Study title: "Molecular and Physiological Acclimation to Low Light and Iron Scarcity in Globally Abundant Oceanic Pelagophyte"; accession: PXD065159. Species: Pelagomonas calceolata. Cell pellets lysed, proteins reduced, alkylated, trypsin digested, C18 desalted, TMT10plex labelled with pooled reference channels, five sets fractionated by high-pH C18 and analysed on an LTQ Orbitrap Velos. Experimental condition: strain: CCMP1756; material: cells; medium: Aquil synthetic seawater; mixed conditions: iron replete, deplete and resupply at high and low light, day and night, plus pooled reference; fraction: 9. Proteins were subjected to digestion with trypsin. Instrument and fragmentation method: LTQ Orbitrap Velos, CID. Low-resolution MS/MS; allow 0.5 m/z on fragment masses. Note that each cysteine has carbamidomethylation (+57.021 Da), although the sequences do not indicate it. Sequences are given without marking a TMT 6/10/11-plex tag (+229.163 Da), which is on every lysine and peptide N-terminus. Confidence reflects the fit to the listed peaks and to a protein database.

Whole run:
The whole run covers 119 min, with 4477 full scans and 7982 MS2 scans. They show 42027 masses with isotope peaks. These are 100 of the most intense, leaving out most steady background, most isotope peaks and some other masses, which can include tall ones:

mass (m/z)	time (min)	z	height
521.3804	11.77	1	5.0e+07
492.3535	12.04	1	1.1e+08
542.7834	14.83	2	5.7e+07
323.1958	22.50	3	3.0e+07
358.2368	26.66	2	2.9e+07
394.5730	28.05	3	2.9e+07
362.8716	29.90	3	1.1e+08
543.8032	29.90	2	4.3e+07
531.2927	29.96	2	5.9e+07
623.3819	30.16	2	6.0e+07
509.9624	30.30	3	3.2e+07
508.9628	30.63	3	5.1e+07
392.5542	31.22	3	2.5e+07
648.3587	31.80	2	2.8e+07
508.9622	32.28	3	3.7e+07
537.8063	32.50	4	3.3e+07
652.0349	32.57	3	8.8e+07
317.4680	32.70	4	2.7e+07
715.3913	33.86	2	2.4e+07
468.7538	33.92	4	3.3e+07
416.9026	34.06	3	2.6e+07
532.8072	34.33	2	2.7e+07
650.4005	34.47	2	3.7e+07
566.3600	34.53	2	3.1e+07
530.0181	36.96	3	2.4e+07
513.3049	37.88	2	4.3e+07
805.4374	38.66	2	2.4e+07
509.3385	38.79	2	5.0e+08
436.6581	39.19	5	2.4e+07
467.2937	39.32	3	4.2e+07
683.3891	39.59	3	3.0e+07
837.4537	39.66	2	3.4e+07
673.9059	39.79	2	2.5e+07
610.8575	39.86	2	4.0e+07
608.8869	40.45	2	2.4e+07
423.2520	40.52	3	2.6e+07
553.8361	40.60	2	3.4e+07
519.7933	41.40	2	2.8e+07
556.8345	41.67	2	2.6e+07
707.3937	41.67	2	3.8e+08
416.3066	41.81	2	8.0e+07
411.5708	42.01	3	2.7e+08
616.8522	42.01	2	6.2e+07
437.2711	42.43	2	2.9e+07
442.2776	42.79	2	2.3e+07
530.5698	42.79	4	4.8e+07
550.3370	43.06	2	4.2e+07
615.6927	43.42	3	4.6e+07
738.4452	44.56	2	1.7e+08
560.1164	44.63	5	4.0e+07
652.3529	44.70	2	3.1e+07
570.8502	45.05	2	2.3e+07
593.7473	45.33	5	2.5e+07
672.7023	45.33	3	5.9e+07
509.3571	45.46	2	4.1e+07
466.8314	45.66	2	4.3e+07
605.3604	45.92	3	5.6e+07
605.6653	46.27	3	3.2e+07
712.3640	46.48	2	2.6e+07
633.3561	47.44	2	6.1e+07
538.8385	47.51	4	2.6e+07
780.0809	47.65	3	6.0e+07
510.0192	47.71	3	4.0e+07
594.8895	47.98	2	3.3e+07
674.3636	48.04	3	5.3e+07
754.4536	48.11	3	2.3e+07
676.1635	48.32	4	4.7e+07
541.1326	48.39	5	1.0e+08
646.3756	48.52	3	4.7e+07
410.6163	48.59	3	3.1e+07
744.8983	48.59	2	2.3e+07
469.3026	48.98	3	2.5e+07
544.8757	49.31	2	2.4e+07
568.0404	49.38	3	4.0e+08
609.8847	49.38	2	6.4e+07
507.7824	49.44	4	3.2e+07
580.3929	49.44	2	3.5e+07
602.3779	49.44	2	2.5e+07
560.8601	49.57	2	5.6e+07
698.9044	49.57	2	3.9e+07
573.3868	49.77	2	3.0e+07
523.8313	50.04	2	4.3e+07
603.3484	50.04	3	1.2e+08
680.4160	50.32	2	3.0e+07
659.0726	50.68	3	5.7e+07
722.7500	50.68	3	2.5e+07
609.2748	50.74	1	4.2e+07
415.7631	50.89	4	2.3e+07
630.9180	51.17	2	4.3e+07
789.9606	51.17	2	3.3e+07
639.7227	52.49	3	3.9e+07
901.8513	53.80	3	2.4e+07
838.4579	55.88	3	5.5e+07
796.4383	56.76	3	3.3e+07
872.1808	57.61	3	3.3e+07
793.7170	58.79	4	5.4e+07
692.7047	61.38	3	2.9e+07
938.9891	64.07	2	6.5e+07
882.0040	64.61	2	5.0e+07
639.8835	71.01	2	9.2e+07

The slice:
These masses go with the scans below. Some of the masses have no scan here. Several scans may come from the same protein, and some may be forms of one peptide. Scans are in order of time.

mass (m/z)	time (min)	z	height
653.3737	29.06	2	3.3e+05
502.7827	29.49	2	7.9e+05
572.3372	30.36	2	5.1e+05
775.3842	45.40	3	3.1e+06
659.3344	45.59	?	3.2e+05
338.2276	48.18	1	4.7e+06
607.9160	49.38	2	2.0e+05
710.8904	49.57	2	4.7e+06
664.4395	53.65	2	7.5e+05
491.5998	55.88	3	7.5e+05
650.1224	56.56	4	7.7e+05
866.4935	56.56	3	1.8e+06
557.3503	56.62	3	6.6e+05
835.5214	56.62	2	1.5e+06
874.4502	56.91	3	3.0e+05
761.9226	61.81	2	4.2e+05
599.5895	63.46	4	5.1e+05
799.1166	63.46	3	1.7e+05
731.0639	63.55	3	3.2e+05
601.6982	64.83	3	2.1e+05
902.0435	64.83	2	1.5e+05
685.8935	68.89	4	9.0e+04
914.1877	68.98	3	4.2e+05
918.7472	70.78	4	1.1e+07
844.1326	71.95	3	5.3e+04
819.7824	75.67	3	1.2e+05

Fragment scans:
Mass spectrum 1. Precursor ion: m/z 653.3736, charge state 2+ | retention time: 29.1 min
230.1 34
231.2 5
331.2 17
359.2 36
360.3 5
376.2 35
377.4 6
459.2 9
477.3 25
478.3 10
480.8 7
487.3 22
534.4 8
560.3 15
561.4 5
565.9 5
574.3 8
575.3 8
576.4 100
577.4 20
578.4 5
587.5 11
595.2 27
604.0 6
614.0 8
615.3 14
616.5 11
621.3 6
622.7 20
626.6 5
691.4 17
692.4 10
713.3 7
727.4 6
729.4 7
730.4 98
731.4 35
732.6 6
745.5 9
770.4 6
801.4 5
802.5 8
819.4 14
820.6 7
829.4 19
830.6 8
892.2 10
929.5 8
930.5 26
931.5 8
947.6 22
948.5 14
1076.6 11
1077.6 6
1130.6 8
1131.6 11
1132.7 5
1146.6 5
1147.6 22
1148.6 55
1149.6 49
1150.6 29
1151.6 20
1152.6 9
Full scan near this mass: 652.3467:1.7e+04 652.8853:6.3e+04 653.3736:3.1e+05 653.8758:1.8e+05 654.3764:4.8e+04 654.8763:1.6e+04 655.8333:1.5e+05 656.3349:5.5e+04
Marked peaks: 376.2 (y1 +K), 477.3 (y2 +T), 576.4 (y3 +V), 691.4 (y4 +D), 819.4 (y5 +Q), 947.6 (y6 +Q), 359.2 (b1 +E), 487.3 (b2 +Q), 615.3 (b3 +Q), 730.4 (b4 +D), 829.4 (b5 +V), 802.5 (y5-NH3), 929.5 (y6-H2O), 713.3 (b4-NH3), 331.2 (a1), 459.2 (a2), 930.5 (b6 or y6-NH3), 360.3 (b1 isotope), 377.4 (y1 isotope), 478.3 (y2 isotope), 577.4 (y3 isotope), 731.4 (b4 isotope), 820.6 (y5 isotope), 830.6 (b5 isotope), 948.5 (y6 isotope)
ID: EQQDVTK
Certainty: 99%
Next best: none close

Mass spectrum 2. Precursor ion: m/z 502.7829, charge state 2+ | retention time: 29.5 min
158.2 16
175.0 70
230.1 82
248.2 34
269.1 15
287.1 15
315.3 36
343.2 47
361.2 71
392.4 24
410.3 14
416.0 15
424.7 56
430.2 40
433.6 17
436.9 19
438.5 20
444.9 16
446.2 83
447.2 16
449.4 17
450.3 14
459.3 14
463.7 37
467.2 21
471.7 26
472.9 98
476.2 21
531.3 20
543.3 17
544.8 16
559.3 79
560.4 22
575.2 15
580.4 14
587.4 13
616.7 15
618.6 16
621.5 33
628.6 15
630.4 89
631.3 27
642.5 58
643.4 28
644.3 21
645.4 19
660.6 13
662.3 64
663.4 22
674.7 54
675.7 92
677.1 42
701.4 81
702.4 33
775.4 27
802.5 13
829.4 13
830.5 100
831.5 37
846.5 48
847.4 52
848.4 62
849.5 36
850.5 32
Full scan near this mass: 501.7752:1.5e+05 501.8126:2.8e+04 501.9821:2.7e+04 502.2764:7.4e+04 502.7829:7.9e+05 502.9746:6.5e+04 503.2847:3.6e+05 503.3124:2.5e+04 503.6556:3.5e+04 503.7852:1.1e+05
Marked peaks: 175.0 (y1 +R), 446.2 (y4 +AAE), 575.2 (y5 +E), 662.3 (y6 +S), 343.2 (b1 +I), 430.2 (b2 +S), 559.3 (b3 +E), 630.4 (b4 +A), 701.4 (b5 +A), 830.5 (b6 +E), 158.2 (y1-NH3), 287.1 (y2-NH3), 315.3 (a1), 531.3 (a3), 447.2 (y4 isotope), 560.4 (b3 isotope), 631.3 (b4 isotope), 663.4 (y6 isotope), 702.4 (b5 isotope), 831.5 (b6 isotope)
ID: ISEAAER
Certainty: 80%
Next best: LSEAAER, probability 5%; anything else, probability 15%
The I/L forms fit the peaks equally well.

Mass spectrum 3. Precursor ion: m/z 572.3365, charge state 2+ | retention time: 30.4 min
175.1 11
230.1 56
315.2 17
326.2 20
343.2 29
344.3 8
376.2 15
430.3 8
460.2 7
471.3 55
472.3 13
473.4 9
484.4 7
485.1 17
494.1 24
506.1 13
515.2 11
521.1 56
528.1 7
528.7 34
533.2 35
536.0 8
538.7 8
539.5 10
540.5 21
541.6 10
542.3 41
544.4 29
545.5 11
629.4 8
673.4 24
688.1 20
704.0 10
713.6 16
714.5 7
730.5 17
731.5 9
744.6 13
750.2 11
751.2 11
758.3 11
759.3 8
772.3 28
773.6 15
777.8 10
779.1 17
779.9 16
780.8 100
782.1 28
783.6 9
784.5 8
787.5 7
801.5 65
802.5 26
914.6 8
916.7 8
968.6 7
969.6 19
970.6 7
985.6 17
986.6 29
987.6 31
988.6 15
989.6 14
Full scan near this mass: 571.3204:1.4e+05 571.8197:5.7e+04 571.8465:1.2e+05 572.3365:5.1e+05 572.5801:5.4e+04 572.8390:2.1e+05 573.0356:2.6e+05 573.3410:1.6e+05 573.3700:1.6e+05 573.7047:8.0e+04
Marked peaks: 175.1 (y1 +R), 730.5 (b5), 969.6 (b8 +APA), 315.2 (a1), 544.4 (a3), 773.6 (a6), 343.2 (y3 or b1), 471.3 (y5 or b2), 673.4 (y7 or b4), 801.5 (y8 or b6), 731.5 (b5 isotope), 970.6 (b8 isotope)
ID: LQTTGAPAR
Certainty: 65%
Next best: IGANSPVTR, probability 10%; anything else, probability 25%
The fragments do not clearly separate these candidates.

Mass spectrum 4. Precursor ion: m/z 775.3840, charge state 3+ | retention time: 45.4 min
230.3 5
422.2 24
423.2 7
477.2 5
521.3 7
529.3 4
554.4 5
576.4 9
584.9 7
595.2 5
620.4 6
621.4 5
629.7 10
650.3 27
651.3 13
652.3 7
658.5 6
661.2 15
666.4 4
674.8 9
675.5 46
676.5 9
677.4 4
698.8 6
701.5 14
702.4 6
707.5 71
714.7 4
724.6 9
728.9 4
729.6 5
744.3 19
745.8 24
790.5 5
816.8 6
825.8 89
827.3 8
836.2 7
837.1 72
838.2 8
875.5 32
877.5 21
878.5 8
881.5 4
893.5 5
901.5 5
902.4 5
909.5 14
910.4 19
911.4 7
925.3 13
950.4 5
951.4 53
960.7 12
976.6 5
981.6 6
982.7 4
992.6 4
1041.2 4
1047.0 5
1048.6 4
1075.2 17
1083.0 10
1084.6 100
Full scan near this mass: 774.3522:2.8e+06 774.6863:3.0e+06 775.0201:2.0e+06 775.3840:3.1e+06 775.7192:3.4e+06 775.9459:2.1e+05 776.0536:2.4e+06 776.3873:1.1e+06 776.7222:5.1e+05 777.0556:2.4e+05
Marked peaks: 477.2 (y4), 576.4 (y5 +V), 675.5 (y6 +V), 790.5 (y7 +D), 976.6 (y9 +VS), 674.8 (b11++), 724.6 (b12++ +V), 825.8 (b14++ +SD), 554.4 (b4-NH3), 701.5 (b5-NH3), 1084.6 (b9-NH3), 877.5 (y8 or y16++), 951.4 (b17-H2O++ or b17-NH3++), 676.5 (y6 isotope), 702.4 (b5-NH3 isotope)
ID: GAGRFPTANSCVSDVVACAR
Certainty: 90%
Next best: none close

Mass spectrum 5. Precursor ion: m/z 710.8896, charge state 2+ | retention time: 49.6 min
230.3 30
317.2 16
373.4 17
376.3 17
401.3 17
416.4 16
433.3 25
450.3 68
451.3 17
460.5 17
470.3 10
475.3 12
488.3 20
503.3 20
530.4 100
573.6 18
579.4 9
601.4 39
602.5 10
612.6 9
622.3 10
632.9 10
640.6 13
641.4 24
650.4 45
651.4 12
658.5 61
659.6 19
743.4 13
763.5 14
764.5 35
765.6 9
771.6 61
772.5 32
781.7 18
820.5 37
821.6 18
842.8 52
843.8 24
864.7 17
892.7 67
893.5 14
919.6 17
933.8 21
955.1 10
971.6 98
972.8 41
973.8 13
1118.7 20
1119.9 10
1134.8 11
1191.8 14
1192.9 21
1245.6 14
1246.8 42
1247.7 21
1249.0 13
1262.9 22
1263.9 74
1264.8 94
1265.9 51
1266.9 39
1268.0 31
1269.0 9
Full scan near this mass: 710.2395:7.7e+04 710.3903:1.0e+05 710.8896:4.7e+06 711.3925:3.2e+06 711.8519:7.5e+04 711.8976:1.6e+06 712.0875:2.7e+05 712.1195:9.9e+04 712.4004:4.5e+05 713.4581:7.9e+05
Marked peaks: 450.3 (y3 +FQR), 579.4 (y4 +E), 650.4 (y5 +A), 763.5 (y6 +L), 820.5 (y7 +G), 1134.8 (y10 +NSL), 401.3 (b2 +GN), 488.3 (b3 +S), 601.4 (b4 +L), 658.5 (b5 +G), 771.6 (b6 +L), 971.6 (b8 +AE), 1118.7 (b9 +F), 1246.8 (b10 +Q), 433.3 (y3-NH3), 470.3 (b3-H2O), 641.4 (b5-NH3), 373.4 (a2 or y6-H2O++), 451.3 (y3 isotope), 602.5 (b4 isotope), 651.4 (y5 isotope), 659.6 (b5 isotope), 772.5 (b6 isotope), 821.6 (y7 isotope), 972.8 (b8 isotope), 1247.7 (b10 isotope)
ID: GNSLGLAEFQR
Certainty: 99%
Next best: none close

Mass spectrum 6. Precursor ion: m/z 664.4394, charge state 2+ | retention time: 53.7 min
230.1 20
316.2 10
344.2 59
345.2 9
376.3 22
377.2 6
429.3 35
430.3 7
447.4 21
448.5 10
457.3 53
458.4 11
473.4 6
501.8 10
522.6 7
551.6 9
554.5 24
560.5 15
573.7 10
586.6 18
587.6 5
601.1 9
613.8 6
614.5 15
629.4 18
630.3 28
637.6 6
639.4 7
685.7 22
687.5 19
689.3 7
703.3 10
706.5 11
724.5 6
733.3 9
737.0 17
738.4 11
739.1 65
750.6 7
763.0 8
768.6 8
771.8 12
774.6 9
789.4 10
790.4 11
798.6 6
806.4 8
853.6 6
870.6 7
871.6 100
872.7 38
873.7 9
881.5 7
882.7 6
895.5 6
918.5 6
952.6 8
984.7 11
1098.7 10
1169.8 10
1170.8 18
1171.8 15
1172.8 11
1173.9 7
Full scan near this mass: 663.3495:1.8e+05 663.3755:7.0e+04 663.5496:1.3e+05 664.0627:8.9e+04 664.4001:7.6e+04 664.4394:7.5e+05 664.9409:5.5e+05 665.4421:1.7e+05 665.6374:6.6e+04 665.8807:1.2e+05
Marked peaks: 376.3 (y1 +K), 447.4 (y2 +A), 560.5 (y3 +L), 774.6 (y5 +LT), 871.6 (y6 +P), 984.7 (y7 +L), 344.2 (b1 +N), 457.3 (b2 +L), 554.5 (b3 +P), 768.6 (b5 +LT), 881.5 (b6 +L), 952.6 (b7 +A), 750.6 (b5-H2O), 316.2 (a1), 429.3 (a2), 639.4 (a4), 377.2 (y1 isotope), 458.4 (b2 isotope), 872.7 (y6 isotope)
ID: NLPLTLAK
Certainty: 99%
Next best: none close

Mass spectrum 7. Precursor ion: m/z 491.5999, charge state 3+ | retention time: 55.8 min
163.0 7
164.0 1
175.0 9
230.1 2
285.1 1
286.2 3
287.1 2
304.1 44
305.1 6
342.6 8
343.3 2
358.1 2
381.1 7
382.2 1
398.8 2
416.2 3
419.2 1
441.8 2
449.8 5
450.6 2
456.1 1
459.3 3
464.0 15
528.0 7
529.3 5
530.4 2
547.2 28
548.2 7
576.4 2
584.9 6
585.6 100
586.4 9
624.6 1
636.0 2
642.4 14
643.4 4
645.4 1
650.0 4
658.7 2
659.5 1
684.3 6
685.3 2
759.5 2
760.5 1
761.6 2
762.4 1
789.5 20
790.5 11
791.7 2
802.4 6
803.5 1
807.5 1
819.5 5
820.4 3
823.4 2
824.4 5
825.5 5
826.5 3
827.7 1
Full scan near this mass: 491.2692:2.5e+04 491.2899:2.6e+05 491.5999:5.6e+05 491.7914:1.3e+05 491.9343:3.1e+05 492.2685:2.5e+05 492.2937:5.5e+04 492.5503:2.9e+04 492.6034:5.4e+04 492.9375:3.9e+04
Marked peaks: 175.0 (y1 +R), 304.1 (y2 +E), 547.2 (y5 +GAD), 684.3 (y6 +H), 342.6 (y6++), 642.4 (b3 +WLL), 789.5 (b4 +F), 464.0 (b5++ +H), 528.0 (b7++ +GA), 585.6 (b8++ +D), 650.0 (b9++ +E), 286.2 (y2-H2O), 548.2 (y5 isotope), 643.4 (b3 isotope), 685.3 (y6 isotope), 790.5 (b4 isotope)
ID: WLLFHGADER
Certainty: 99%
Next best: none close

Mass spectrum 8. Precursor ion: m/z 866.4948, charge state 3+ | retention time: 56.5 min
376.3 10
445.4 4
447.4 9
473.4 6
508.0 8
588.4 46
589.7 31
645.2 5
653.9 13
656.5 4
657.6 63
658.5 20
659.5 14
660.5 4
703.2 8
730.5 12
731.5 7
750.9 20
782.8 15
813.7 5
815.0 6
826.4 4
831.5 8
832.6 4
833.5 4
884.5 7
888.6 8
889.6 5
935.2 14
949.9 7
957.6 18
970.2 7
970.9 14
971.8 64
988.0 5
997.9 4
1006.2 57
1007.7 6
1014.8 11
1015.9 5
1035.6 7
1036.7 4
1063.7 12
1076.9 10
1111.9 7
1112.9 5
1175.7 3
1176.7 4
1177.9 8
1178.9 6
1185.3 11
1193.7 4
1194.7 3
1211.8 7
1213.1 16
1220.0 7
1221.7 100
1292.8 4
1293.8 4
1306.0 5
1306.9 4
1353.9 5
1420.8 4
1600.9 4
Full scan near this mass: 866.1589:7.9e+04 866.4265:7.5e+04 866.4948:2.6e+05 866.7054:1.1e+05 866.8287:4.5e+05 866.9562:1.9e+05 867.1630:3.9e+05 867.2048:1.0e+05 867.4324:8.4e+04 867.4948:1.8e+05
Marked peaks: 376.3 (y1 +K), 447.4 (y2 +A), 657.6 (y4 +PL), 1014.8 (y5 +K), 508.0 (y5++), 1177.9 (y6 +Y), 589.7 (y6++), 1306.0 (y7 +Q), 653.9 (y7++), 970.2 (y14++), 473.4 (b2 +GW), 588.4 (b3 +D), 730.5 (b5 +AA), 831.5 (b6 +T), 888.6 (b7 +G), 1035.6 (b8 +F), 1193.7 (b10 +GT), 1292.8 (b11 +V), 1420.8 (b12 +Q), 1111.9 (b17++), 1175.7 (b10-H2O), 445.4 (a2), 658.5 (y4 isotope), 731.5 (b5 isotope), 832.6 (b6 isotope), 889.6 (b7 isotope), 1015.9 (y5 isotope), 1036.7 (b8 isotope), 1178.9 (y6 isotope), 1194.7 (b10 isotope), 1293.8 (b11 isotope), 1306.9 (y7 isotope)
ID: GWDAATGFGTVQYKPLAK
Certainty: 99%
Next best: none close

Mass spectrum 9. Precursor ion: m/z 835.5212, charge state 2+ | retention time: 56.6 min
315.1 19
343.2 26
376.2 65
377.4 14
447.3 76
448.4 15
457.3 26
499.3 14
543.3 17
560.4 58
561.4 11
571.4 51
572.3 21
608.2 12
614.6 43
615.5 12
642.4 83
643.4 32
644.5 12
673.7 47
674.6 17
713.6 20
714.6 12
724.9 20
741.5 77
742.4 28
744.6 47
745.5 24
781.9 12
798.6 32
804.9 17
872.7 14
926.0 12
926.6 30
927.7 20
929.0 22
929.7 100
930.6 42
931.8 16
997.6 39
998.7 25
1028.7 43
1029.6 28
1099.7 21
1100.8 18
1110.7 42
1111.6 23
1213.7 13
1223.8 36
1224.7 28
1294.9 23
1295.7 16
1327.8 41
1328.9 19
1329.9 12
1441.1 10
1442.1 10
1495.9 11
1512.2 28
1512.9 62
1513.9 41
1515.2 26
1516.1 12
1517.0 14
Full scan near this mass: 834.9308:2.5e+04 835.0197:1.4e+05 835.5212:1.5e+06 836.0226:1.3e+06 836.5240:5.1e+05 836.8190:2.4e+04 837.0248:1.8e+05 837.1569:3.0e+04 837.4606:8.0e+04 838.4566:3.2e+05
Marked peaks: 376.2 (y1 +K), 447.3 (y2 +A), 560.4 (y3 +L), 673.7 (y4 +L), 744.6 (y5 +A), 872.7 (y6 +Q), 929.7 (y7 +G), 1028.7 (y8 +V), 1099.7 (y9 +A), 1213.7 (y10 +N), 1327.8 (y11 +N), 343.2 (b1 +I), 457.3 (b2 +N), 571.4 (b3 +N), 642.4 (b4 +A), 741.5 (b5 +V), 798.6 (b6 +G), 926.6 (b7 +Q), 997.6 (b8 +A), 1110.7 (b9 +L), 1223.8 (b10 +L), 1294.9 (b11 +A), 713.6 (a5), 377.4 (y1 isotope), 448.4 (y2 isotope), 561.4 (y3 isotope), 572.3 (b3 isotope), 643.4 (b4 isotope), 674.6 (y4 isotope), 742.4 (b5 isotope), 745.5 (y5 isotope), 927.7 (b7 isotope), 930.6 (y7 isotope), 998.7 (b8 isotope), 1029.6 (y8 isotope), 1100.8 (y9 isotope), 1111.6 (b9 isotope), 1224.7 (b10 isotope), 1295.7 (b11 isotope), 1328.9 (y11 isotope)
ID: INNAVGQALLAK
Certainty: 99%
Next best: none close

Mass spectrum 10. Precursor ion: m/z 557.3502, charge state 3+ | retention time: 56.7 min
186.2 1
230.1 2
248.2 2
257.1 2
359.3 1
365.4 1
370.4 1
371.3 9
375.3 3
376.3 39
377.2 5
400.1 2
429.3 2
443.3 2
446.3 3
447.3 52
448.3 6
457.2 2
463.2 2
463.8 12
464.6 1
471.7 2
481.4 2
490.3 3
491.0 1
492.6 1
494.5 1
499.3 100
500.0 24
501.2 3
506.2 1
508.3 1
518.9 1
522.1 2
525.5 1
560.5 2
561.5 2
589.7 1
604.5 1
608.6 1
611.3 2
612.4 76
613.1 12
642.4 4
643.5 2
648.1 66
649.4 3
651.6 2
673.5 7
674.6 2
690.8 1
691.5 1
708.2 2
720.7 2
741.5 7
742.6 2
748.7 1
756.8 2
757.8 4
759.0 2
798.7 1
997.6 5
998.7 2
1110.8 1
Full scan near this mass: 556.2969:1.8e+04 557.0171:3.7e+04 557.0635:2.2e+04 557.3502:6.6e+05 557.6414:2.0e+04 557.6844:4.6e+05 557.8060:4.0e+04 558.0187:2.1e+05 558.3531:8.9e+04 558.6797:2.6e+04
Same neutral mass as scan 9, in a different charge state and at about the same time. Recurring here: that scan's b4, b5, b8, y1, y2, y3 and y4.
Marked peaks: 376.3 (y1 +K), 447.3 (y2 +A), 560.5 (y3 +L), 673.5 (y4 +L), 642.4 (b4), 741.5 (b5 +V), 371.3 (b5++), 463.8 (b7++ +GQ), 997.6 (b8 +A), 499.3 (b8++), 612.4 (b10++ +LL), 648.1 (b11++ +A), 490.3 (b8-H2O++), 377.2 (y1 isotope), 448.3 (y2 isotope), 643.5 (b4 isotope), 674.6 (y4 isotope), 742.6 (b5 isotope), 998.7 (b8 isotope)
ID: INNAVGQALLAK
Certainty: 99%
Next best: none close

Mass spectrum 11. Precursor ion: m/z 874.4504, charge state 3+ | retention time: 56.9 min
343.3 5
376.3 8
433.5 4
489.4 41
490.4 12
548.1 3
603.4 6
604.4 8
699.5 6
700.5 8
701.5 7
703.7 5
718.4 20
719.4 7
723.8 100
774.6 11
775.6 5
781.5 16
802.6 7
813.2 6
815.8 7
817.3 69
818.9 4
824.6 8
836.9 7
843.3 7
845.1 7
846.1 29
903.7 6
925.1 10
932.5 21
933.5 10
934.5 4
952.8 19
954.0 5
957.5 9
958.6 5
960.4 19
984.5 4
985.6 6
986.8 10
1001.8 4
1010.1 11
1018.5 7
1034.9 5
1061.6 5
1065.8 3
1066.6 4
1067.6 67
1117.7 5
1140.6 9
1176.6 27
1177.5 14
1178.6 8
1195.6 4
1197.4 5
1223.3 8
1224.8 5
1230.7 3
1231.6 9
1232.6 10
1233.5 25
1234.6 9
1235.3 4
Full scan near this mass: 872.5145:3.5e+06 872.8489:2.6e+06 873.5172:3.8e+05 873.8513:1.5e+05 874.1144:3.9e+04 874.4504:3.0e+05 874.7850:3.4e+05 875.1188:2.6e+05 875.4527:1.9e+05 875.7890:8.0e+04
Marked peaks: 376.3 (y1 +K), 489.4 (y2 +L), 604.4 (y3 +D), 774.6 (y5 +AV), 903.7 (y6 +E), 723.8 (y11++), 952.8 (y15++), 343.3 (b1 +L), 603.4 (b3 +ME), 718.4 (b4 +D), 817.3 (b5 +V), 932.5 (b6 +D), 1061.6 (b7 +E), 1176.6 (b8 +D), 1233.5 (b9 +G), 802.6 (b12++ +LTR), 960.4 (b15++ +DEA), 490.4 (y2 isotope), 719.4 (b4 isotope), 775.6 (y5 isotope), 933.5 (b6 isotope), 1177.5 (b8 isotope), 1234.6 (b9 isotope)
ID: LMEDVDEDGLTRDEAVDLK
Certainty: 99%
Next best: none close

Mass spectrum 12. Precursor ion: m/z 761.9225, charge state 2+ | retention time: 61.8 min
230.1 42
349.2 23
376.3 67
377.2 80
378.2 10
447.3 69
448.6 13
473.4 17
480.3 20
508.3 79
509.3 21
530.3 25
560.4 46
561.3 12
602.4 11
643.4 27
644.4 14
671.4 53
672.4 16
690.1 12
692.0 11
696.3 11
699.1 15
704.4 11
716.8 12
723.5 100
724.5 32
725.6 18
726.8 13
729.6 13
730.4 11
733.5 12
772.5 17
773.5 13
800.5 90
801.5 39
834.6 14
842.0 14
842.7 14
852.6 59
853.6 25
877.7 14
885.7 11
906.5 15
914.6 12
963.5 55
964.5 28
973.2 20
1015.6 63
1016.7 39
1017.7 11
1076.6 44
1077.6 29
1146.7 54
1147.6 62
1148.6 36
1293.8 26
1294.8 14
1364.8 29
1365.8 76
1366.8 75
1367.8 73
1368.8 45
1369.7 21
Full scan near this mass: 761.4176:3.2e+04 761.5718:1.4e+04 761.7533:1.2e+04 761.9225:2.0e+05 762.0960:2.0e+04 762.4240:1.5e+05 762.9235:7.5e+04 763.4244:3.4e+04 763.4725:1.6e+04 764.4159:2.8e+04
Marked peaks: 376.3 (y1 +K), 447.3 (y2 +A), 560.4 (y3 +L), 723.5 (y4 +Y), 852.6 (y5 +E), 1015.6 (y6 +Y), 1146.7 (y7 +M), 377.2 (b1 +F), 508.3 (b2 +M), 671.4 (b3 +Y), 800.5 (b4 +E), 963.5 (b5 +Y), 1076.6 (b6 +L), 1147.6 (b7 +A), 349.2 (a1), 480.3 (a2), 643.4 (a3), 378.2 (b1 isotope), 509.3 (b2 isotope), 561.3 (y3 isotope), 672.4 (b3 isotope), 724.5 (y4 isotope), 801.5 (b4 isotope), 853.6 (y5 isotope), 964.5 (b5 isotope), 1016.7 (y6 isotope), 1077.6 (b6 isotope), 1148.6 (b7 isotope)
ID: FMYEYLAK
Certainty: 99%
Next best: none close

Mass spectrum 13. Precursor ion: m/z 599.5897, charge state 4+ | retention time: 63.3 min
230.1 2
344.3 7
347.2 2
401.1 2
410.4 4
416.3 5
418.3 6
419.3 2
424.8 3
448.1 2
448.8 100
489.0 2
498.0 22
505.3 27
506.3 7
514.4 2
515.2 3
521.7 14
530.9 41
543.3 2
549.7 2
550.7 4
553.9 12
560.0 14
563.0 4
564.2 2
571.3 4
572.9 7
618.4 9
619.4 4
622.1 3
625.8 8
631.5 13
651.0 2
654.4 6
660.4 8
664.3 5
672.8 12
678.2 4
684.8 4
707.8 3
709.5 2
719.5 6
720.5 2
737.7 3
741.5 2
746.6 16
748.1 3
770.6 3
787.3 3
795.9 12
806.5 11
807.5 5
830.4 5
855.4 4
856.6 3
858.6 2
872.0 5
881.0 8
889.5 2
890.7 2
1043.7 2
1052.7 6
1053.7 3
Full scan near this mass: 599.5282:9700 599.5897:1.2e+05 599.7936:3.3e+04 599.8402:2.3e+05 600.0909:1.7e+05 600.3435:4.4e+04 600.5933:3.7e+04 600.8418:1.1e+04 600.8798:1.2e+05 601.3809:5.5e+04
Marked peaks: 347.2 (y3 +ATR), 418.3 (y4 +A), 505.3 (y5 +S), 618.4 (y6 +L), 719.5 (y7 +T), 806.5 (y8 +S), 1052.7 (y10 +FV), 344.3 (b4++), 672.8 (b8++), 448.8 (b8+++), 498.0 (b9+++ +F), 795.9 (b10++ +V), 530.9 (b10+++), 560.0 (b11+++ +S), 631.5 (b13+++ +TL), 419.3 (y4 isotope), 506.3 (y5 isotope), 619.4 (y6 isotope), 720.5 (y7 isotope), 807.5 (y8 isotope), 1053.7 (y10 isotope)
ID: DRADKLADFVSTLSAATR
Certainty: 99%
Next best: none close

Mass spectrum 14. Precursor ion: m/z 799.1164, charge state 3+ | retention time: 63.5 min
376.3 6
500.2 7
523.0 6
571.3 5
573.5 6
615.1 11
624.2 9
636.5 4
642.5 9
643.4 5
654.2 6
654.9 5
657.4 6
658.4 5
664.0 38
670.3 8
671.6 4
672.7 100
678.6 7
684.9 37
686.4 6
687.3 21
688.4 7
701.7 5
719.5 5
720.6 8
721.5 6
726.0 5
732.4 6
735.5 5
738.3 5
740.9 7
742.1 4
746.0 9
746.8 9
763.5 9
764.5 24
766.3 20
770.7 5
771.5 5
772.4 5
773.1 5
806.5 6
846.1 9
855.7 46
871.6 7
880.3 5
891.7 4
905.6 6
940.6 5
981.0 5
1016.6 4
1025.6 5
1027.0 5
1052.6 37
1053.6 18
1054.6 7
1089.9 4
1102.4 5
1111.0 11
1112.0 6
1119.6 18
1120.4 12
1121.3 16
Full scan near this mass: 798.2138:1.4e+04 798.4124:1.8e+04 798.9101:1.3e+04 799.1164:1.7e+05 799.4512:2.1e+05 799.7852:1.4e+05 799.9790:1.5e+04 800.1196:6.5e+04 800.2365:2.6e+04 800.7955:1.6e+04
The same neutral mass as scan 13, in a different charge state and at about the same time. The peaks in common include that scan's b8++, y7, y8 and y10.
Marked peaks: 719.5 (y7), 806.5 (y8 +S), 905.6 (y9 +V), 1052.6 (y10 +F), 687.3 (b4), 615.1 (b7++ +KLA), 672.7 (b8++ +D), 746.0 (b9++ +F), 1111.0 (b17++), 846.1 (y14-H2O++), 670.3 (b4-NH3), 688.4 (b4 isotope), 1053.6 (y10 isotope)
ID: DRADKLADFVSTLSAATR
Certainty: 99%
Next best: none close

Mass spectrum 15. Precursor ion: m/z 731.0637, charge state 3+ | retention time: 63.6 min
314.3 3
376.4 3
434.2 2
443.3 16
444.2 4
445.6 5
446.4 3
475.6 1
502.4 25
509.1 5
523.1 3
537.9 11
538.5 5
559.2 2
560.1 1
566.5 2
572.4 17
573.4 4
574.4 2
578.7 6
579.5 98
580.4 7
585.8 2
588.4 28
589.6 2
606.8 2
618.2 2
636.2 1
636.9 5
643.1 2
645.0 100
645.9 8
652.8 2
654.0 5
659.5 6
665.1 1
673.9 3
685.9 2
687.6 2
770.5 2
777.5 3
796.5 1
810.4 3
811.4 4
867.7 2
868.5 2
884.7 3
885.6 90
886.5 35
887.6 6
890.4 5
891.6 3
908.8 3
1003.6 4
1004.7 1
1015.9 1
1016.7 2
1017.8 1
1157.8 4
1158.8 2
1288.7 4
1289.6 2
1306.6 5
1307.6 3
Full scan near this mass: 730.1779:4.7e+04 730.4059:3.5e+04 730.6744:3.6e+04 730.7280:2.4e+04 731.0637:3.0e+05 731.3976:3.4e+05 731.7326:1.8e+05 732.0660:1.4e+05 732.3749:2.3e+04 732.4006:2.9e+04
Marked peaks: 376.4 (y1 +K), 572.4 (y3 +PV), 659.5 (y4 +S), 885.6 (y6 +PE), 443.3 (y6++), 777.5 (b5), 890.4 (b6 +L), 1003.6 (b7 +I), 502.4 (b7++), 537.9 (b8++ +A), 588.4 (b9++ +T), 1306.6 (b10 +M), 654.0 (b10++), 810.4 (b13++ +PES), 579.5 (b9-H2O++), 1288.7 (b10-H2O), 645.0 (b10-H2O++), 573.4 (y3 isotope), 886.5 (y6 isotope), 891.6 (b6 isotope), 1004.7 (b7 isotope), 1289.6 (b10-H2O isotope), 1307.6 (b10 isotope)
ID: DMTAELIATMPESPVK
Certainty: 99%
Next best: none close

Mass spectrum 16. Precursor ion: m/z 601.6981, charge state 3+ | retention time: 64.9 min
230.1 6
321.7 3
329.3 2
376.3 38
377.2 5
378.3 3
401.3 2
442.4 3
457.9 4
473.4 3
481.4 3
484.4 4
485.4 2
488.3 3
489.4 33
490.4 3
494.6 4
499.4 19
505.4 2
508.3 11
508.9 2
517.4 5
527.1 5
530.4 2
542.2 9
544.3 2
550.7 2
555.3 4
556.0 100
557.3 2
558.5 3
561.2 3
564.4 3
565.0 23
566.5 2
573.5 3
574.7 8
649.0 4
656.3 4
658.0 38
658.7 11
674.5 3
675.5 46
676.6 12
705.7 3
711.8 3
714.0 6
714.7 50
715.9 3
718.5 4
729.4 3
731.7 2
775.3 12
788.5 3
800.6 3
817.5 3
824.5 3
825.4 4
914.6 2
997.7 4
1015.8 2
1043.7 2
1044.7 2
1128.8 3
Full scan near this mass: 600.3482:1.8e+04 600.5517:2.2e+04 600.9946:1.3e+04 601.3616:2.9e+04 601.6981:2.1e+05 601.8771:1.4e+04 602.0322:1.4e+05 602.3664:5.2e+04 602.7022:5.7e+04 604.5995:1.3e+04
Marked peaks: 376.3 (y1 +K), 489.4 (y2 +L), 675.5 (y3 +W), 788.5 (y4 +I), 729.4 (b5), 914.6 (b8 +GGA), 508.3 (b9++ +T), 1128.8 (b10 +I), 565.0 (b10++), 658.0 (b11++ +W), 714.7 (b12++ +L), 542.2 (b3-NH3), 499.4 (b9-H2O++), 556.0 (b10-H2O++), 377.2 (y1 isotope), 490.4 (y2 isotope), 676.6 (y3 isotope)
ID: LSEAVGGATIWLK
Certainty: 99%
Next best: none close

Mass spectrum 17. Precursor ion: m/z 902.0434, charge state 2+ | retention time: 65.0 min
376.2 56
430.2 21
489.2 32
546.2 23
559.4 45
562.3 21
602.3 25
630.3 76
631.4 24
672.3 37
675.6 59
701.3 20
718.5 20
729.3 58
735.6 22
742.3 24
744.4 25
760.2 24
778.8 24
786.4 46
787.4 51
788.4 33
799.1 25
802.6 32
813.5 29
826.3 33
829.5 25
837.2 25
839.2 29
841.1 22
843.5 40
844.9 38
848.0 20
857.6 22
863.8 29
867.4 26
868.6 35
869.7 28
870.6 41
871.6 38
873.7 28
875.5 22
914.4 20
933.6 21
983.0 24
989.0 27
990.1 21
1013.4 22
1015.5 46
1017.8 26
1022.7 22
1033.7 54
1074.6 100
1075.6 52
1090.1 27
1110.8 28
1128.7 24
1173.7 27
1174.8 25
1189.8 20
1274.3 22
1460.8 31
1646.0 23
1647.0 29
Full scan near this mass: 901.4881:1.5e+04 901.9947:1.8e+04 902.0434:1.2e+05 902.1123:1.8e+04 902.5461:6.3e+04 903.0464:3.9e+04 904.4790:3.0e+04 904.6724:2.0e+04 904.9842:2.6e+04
Same neutral mass as scan 16, in a different charge state and at about the same time. Shared peaks include that scan's b5, b8, b10, y1, y2 and y3.
Marked peaks: 376.2 (y1 +K), 489.2 (y2 +L), 675.6 (y3 +W), 1017.8 (y7), 1074.6 (y8 +G), 1173.7 (y9 +V), 1460.8 (y12 +SEA), 430.2 (b2 +LS), 559.4 (b3 +E), 630.3 (b4 +A), 729.3 (b5 +V), 786.4 (b6 +G), 843.5 (b7 +G), 914.4 (b8 +A), 1015.5 (b9 +T), 1128.7 (b10 +I), 602.3 (a4), 701.3 (a5), 631.4 (b4 isotope), 1075.6 (y8 isotope), 1174.8 (y9 isotope)
ID: LSEAVGGATIWLK
Certainty: 99%
Next best: none close

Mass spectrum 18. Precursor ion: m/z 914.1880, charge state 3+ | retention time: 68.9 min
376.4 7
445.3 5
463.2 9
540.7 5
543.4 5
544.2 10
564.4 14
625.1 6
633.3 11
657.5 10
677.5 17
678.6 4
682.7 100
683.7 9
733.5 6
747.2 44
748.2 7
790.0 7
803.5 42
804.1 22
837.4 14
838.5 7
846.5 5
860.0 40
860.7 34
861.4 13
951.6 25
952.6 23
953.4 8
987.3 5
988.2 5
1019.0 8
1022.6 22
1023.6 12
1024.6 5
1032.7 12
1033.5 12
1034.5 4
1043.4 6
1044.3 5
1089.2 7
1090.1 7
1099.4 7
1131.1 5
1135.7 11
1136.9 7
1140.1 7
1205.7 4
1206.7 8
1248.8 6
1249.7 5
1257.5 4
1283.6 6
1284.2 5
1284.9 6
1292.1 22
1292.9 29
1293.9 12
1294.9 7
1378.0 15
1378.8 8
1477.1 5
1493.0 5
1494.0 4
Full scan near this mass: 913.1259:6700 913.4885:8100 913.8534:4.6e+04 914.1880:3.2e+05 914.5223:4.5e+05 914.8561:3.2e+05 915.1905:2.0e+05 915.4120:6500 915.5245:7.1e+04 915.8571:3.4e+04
Marked peaks: 376.4 (y1 +K), 463.2 (y2 +S), 564.4 (y3 +T), 677.5 (y4 +L), 837.4 (y5 +C), 951.6 (y6 +N), 1022.6 (y7 +A), 1135.7 (y8 +L), 1378.0 (y10 +EL), 1099.4 (y15++), 1205.7 (y17++ +NV), 657.5 (b4), 543.4 (b6++ +AK), 682.7 (b8++ +YD), 803.5 (b10++ +EL), 860.0 (b11++ +L), 1032.7 (b14++ +ANC), 1089.2 (b15++ +L), 747.2 (b9++ or y11++), 678.6 (y4 isotope), 838.5 (y5 isotope), 1023.6 (y7 isotope), 1136.9 (y8 isotope), 1378.8 (y10 isotope)
ID: TNVIAKYDELLANCLTSK
Certainty: 99%
Next best: none close

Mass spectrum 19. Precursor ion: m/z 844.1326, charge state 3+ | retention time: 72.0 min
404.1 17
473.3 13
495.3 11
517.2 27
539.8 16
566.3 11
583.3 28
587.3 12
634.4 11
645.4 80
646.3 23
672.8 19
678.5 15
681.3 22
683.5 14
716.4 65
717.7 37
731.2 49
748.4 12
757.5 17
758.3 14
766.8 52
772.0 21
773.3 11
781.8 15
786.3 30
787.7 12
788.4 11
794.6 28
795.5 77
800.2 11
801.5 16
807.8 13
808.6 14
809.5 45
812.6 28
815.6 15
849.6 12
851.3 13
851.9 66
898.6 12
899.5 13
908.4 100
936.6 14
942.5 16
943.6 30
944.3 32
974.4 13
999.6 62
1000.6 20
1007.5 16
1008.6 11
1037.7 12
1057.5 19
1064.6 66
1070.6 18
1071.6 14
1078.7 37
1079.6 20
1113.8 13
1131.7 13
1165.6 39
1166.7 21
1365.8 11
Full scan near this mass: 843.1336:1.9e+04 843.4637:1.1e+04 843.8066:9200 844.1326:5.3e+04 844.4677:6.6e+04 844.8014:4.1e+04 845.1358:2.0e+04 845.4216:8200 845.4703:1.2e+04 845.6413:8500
Marked peaks: 404.1 (y3 +NDR), 517.2 (y4 +I), 645.4 (y5 +Q), 716.4 (y6 +A), 942.5 (y8 +II), 999.6 (y9 +G), 1070.6 (y10 +A), 1365.8 (y13 +PVV), 683.5 (y13++), 634.4 (b4), 748.4 (b6 +GG), 849.6 (b7 +T), 936.6 (b8 +S), 1007.5 (b9 +A), 1078.7 (b10 +A), 1165.6 (b11 +S), 681.3 (b13++ +PV), 731.2 (b14++ +V), 766.8 (b15++ +A), 851.9 (b17++ +GI), 908.4 (b18++ +I), 943.6 (b19++ +A), 1064.6 (b21++ +QI), 757.5 (b15-H2O++), 646.3 (y5 isotope), 1000.6 (y9 isotope), 1008.6 (b9 isotope), 1071.6 (y10 isotope), 1079.6 (b10 isotope), 1166.7 (b11 isotope)
ID: FASVGGTSAASPVVAGIIAQINDR
Certainty: 99%
Next best: none close

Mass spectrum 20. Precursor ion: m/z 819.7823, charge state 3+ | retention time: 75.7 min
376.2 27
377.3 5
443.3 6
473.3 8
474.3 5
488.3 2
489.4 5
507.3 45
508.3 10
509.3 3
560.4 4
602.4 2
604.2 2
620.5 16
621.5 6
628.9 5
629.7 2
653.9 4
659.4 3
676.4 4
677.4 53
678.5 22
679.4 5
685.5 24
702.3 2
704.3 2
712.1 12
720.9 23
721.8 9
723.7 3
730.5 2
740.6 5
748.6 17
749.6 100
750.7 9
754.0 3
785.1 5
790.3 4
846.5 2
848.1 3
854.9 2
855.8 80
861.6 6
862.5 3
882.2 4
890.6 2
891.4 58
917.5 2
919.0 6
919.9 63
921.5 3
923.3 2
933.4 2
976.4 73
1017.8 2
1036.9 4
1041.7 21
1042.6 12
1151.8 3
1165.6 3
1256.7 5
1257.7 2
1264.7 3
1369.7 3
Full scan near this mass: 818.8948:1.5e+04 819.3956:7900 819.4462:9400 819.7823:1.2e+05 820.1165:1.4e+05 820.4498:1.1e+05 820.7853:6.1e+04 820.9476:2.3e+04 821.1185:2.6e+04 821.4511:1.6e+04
Marked peaks: 376.2 (y1 +K), 507.3 (y2 +M), 620.5 (y3 +L), 677.4 (y4 +G), 748.6 (y5 +A), 861.6 (y6 +I), 1017.8 (y8 +GV), 723.7 (y12++), 443.3 (b2 +NV), 1256.7 (b9), 628.9 (b9++), 1369.7 (b10 +I), 685.5 (b10++), 720.9 (b11++ +A), 749.6 (b12++ +G), 855.8 (b14++ +VI), 891.4 (b15++ +A), 919.9 (b16++ +G), 976.4 (b17++ +L), 1041.7 (b18++ +M), 489.4 (y2-H2O), 602.4 (y3-H2O), 659.4 (y4-H2O), 730.5 (y5-H2O), 676.4 (b10-H2O++), 712.1 (b11-H2O++), 846.5 (b14-H2O++), 377.3 (y1 isotope), 508.3 (y2 isotope), 621.5 (y3 isotope), 678.5 (y4 isotope), 862.5 (y6 isotope), 1257.7 (b9 isotope)
ID: NVPIDDEDEIAGVIAGLMK
Certainty: 99%
Next best: none close

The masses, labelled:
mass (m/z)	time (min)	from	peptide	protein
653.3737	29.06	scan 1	EQQDVTK	Uncharacterized protein (A0A8J2T3F0)
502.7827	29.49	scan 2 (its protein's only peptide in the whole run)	ISEAAER (I or L uncertain)	Replication factor C subunit 1 (A0A7S3ZNL0) (rests on one peptide)
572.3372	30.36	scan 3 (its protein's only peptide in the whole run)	LQTTGAPAR (uncertain)	DNA-directed RNA polymerase RBP11-like dimerisation domain-containing protein (A0A7S3ZM41), if the peptide is right (rests on one peptide)
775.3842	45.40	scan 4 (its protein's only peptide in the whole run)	GAGRFPTANSCVSDVVACAR	Homoserine dehydrogenase (A0A8J2WYN7) (rests on one peptide)
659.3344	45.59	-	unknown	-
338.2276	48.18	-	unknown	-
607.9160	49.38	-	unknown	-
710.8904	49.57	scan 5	GNSLGLAEFQR	subtilisin (A0A7S3ZUM0)
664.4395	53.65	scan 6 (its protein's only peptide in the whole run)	NLPLTLAK	SUMO-activating enzyme subunit (A0A7S4EDH9) (rests on one peptide)
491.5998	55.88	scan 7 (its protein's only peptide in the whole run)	WLLFHGADER	Uncharacterized protein (A0A8J2WUD8) (rests on one peptide)
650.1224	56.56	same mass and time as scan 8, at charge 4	GWDAATGFGTVQYKPLAK	subtilisin (A0A7S3ZUM0)
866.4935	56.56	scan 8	GWDAATGFGTVQYKPLAK	subtilisin (A0A7S3ZUM0)
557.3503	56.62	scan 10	INNAVGQALLAK	Tryptophan synthase (A0A8J2S8L1)
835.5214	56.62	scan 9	INNAVGQALLAK	Tryptophan synthase (A0A8J2S8L1)
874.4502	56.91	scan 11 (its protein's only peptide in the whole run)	LMEDVDEDGLTRDEAVDLK	TOG domain-containing protein (A0A7S3ZMT2) (rests on one peptide)
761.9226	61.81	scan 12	FMYEYLAK	RIIa domain-containing protein (A0A7S4A2A8)
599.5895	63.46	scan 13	DRADKLADFVSTLSAATR	Tryptophan synthase (A0A8J2S8L1)
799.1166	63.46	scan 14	DRADKLADFVSTLSAATR	Tryptophan synthase (A0A8J2S8L1)
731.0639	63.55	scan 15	DMTAELIATMPESPVK	RIIa domain-containing protein (A0A7S4A2A8)
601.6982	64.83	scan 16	LSEAVGGATIWLK	Tryptophan synthase (A0A8J2S8L1)
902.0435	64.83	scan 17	LSEAVGGATIWLK	Tryptophan synthase (A0A8J2S8L1)
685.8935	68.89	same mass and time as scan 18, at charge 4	TNVIAKYDELLANCLTSK	Uncharacterized protein (A0A8J2T3F0)
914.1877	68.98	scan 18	TNVIAKYDELLANCLTSK	Uncharacterized protein (A0A8J2T3F0)
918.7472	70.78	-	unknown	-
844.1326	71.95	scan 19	FASVGGTSAASPVVAGIIAQINDR	subtilisin (A0A7S3ZUM0)
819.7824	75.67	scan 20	NVPIDDEDEIAGVIAGLMK	Ferredoxin--nitrite reductase, chloroplastic (A0A8J2SLI2)

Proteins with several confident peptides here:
- Scans 1 and 18: 2 peptides of Uncharacterized protein (PECAL_6P16370, A0A8J2T3F0). These scans cover residues 61-67 and 144-161 of its 281 residues.
- Scans 5, 8 and 19: 3 peptides of subtilisin (PCAL00307_LOCUS9721, A0A7S3ZUM0). These scans cover residues 250-260, 501-524 and 569-586 of its 591 residues.
- Scans 9, 10, 13, 14, 16 and 17: 3 peptides of Tryptophan synthase (PECAL_1P18000, A0A8J2S8L1). These scans cover residues 301-318, 400-412 and 424-435 of its 753 residues.
- Scans 12 and 15: 2 peptides of RIIa domain-containing protein (PCAL00307_LOCUS16430, A0A7S4A2A8). These scans cover residues 107-130 of its 153 residues.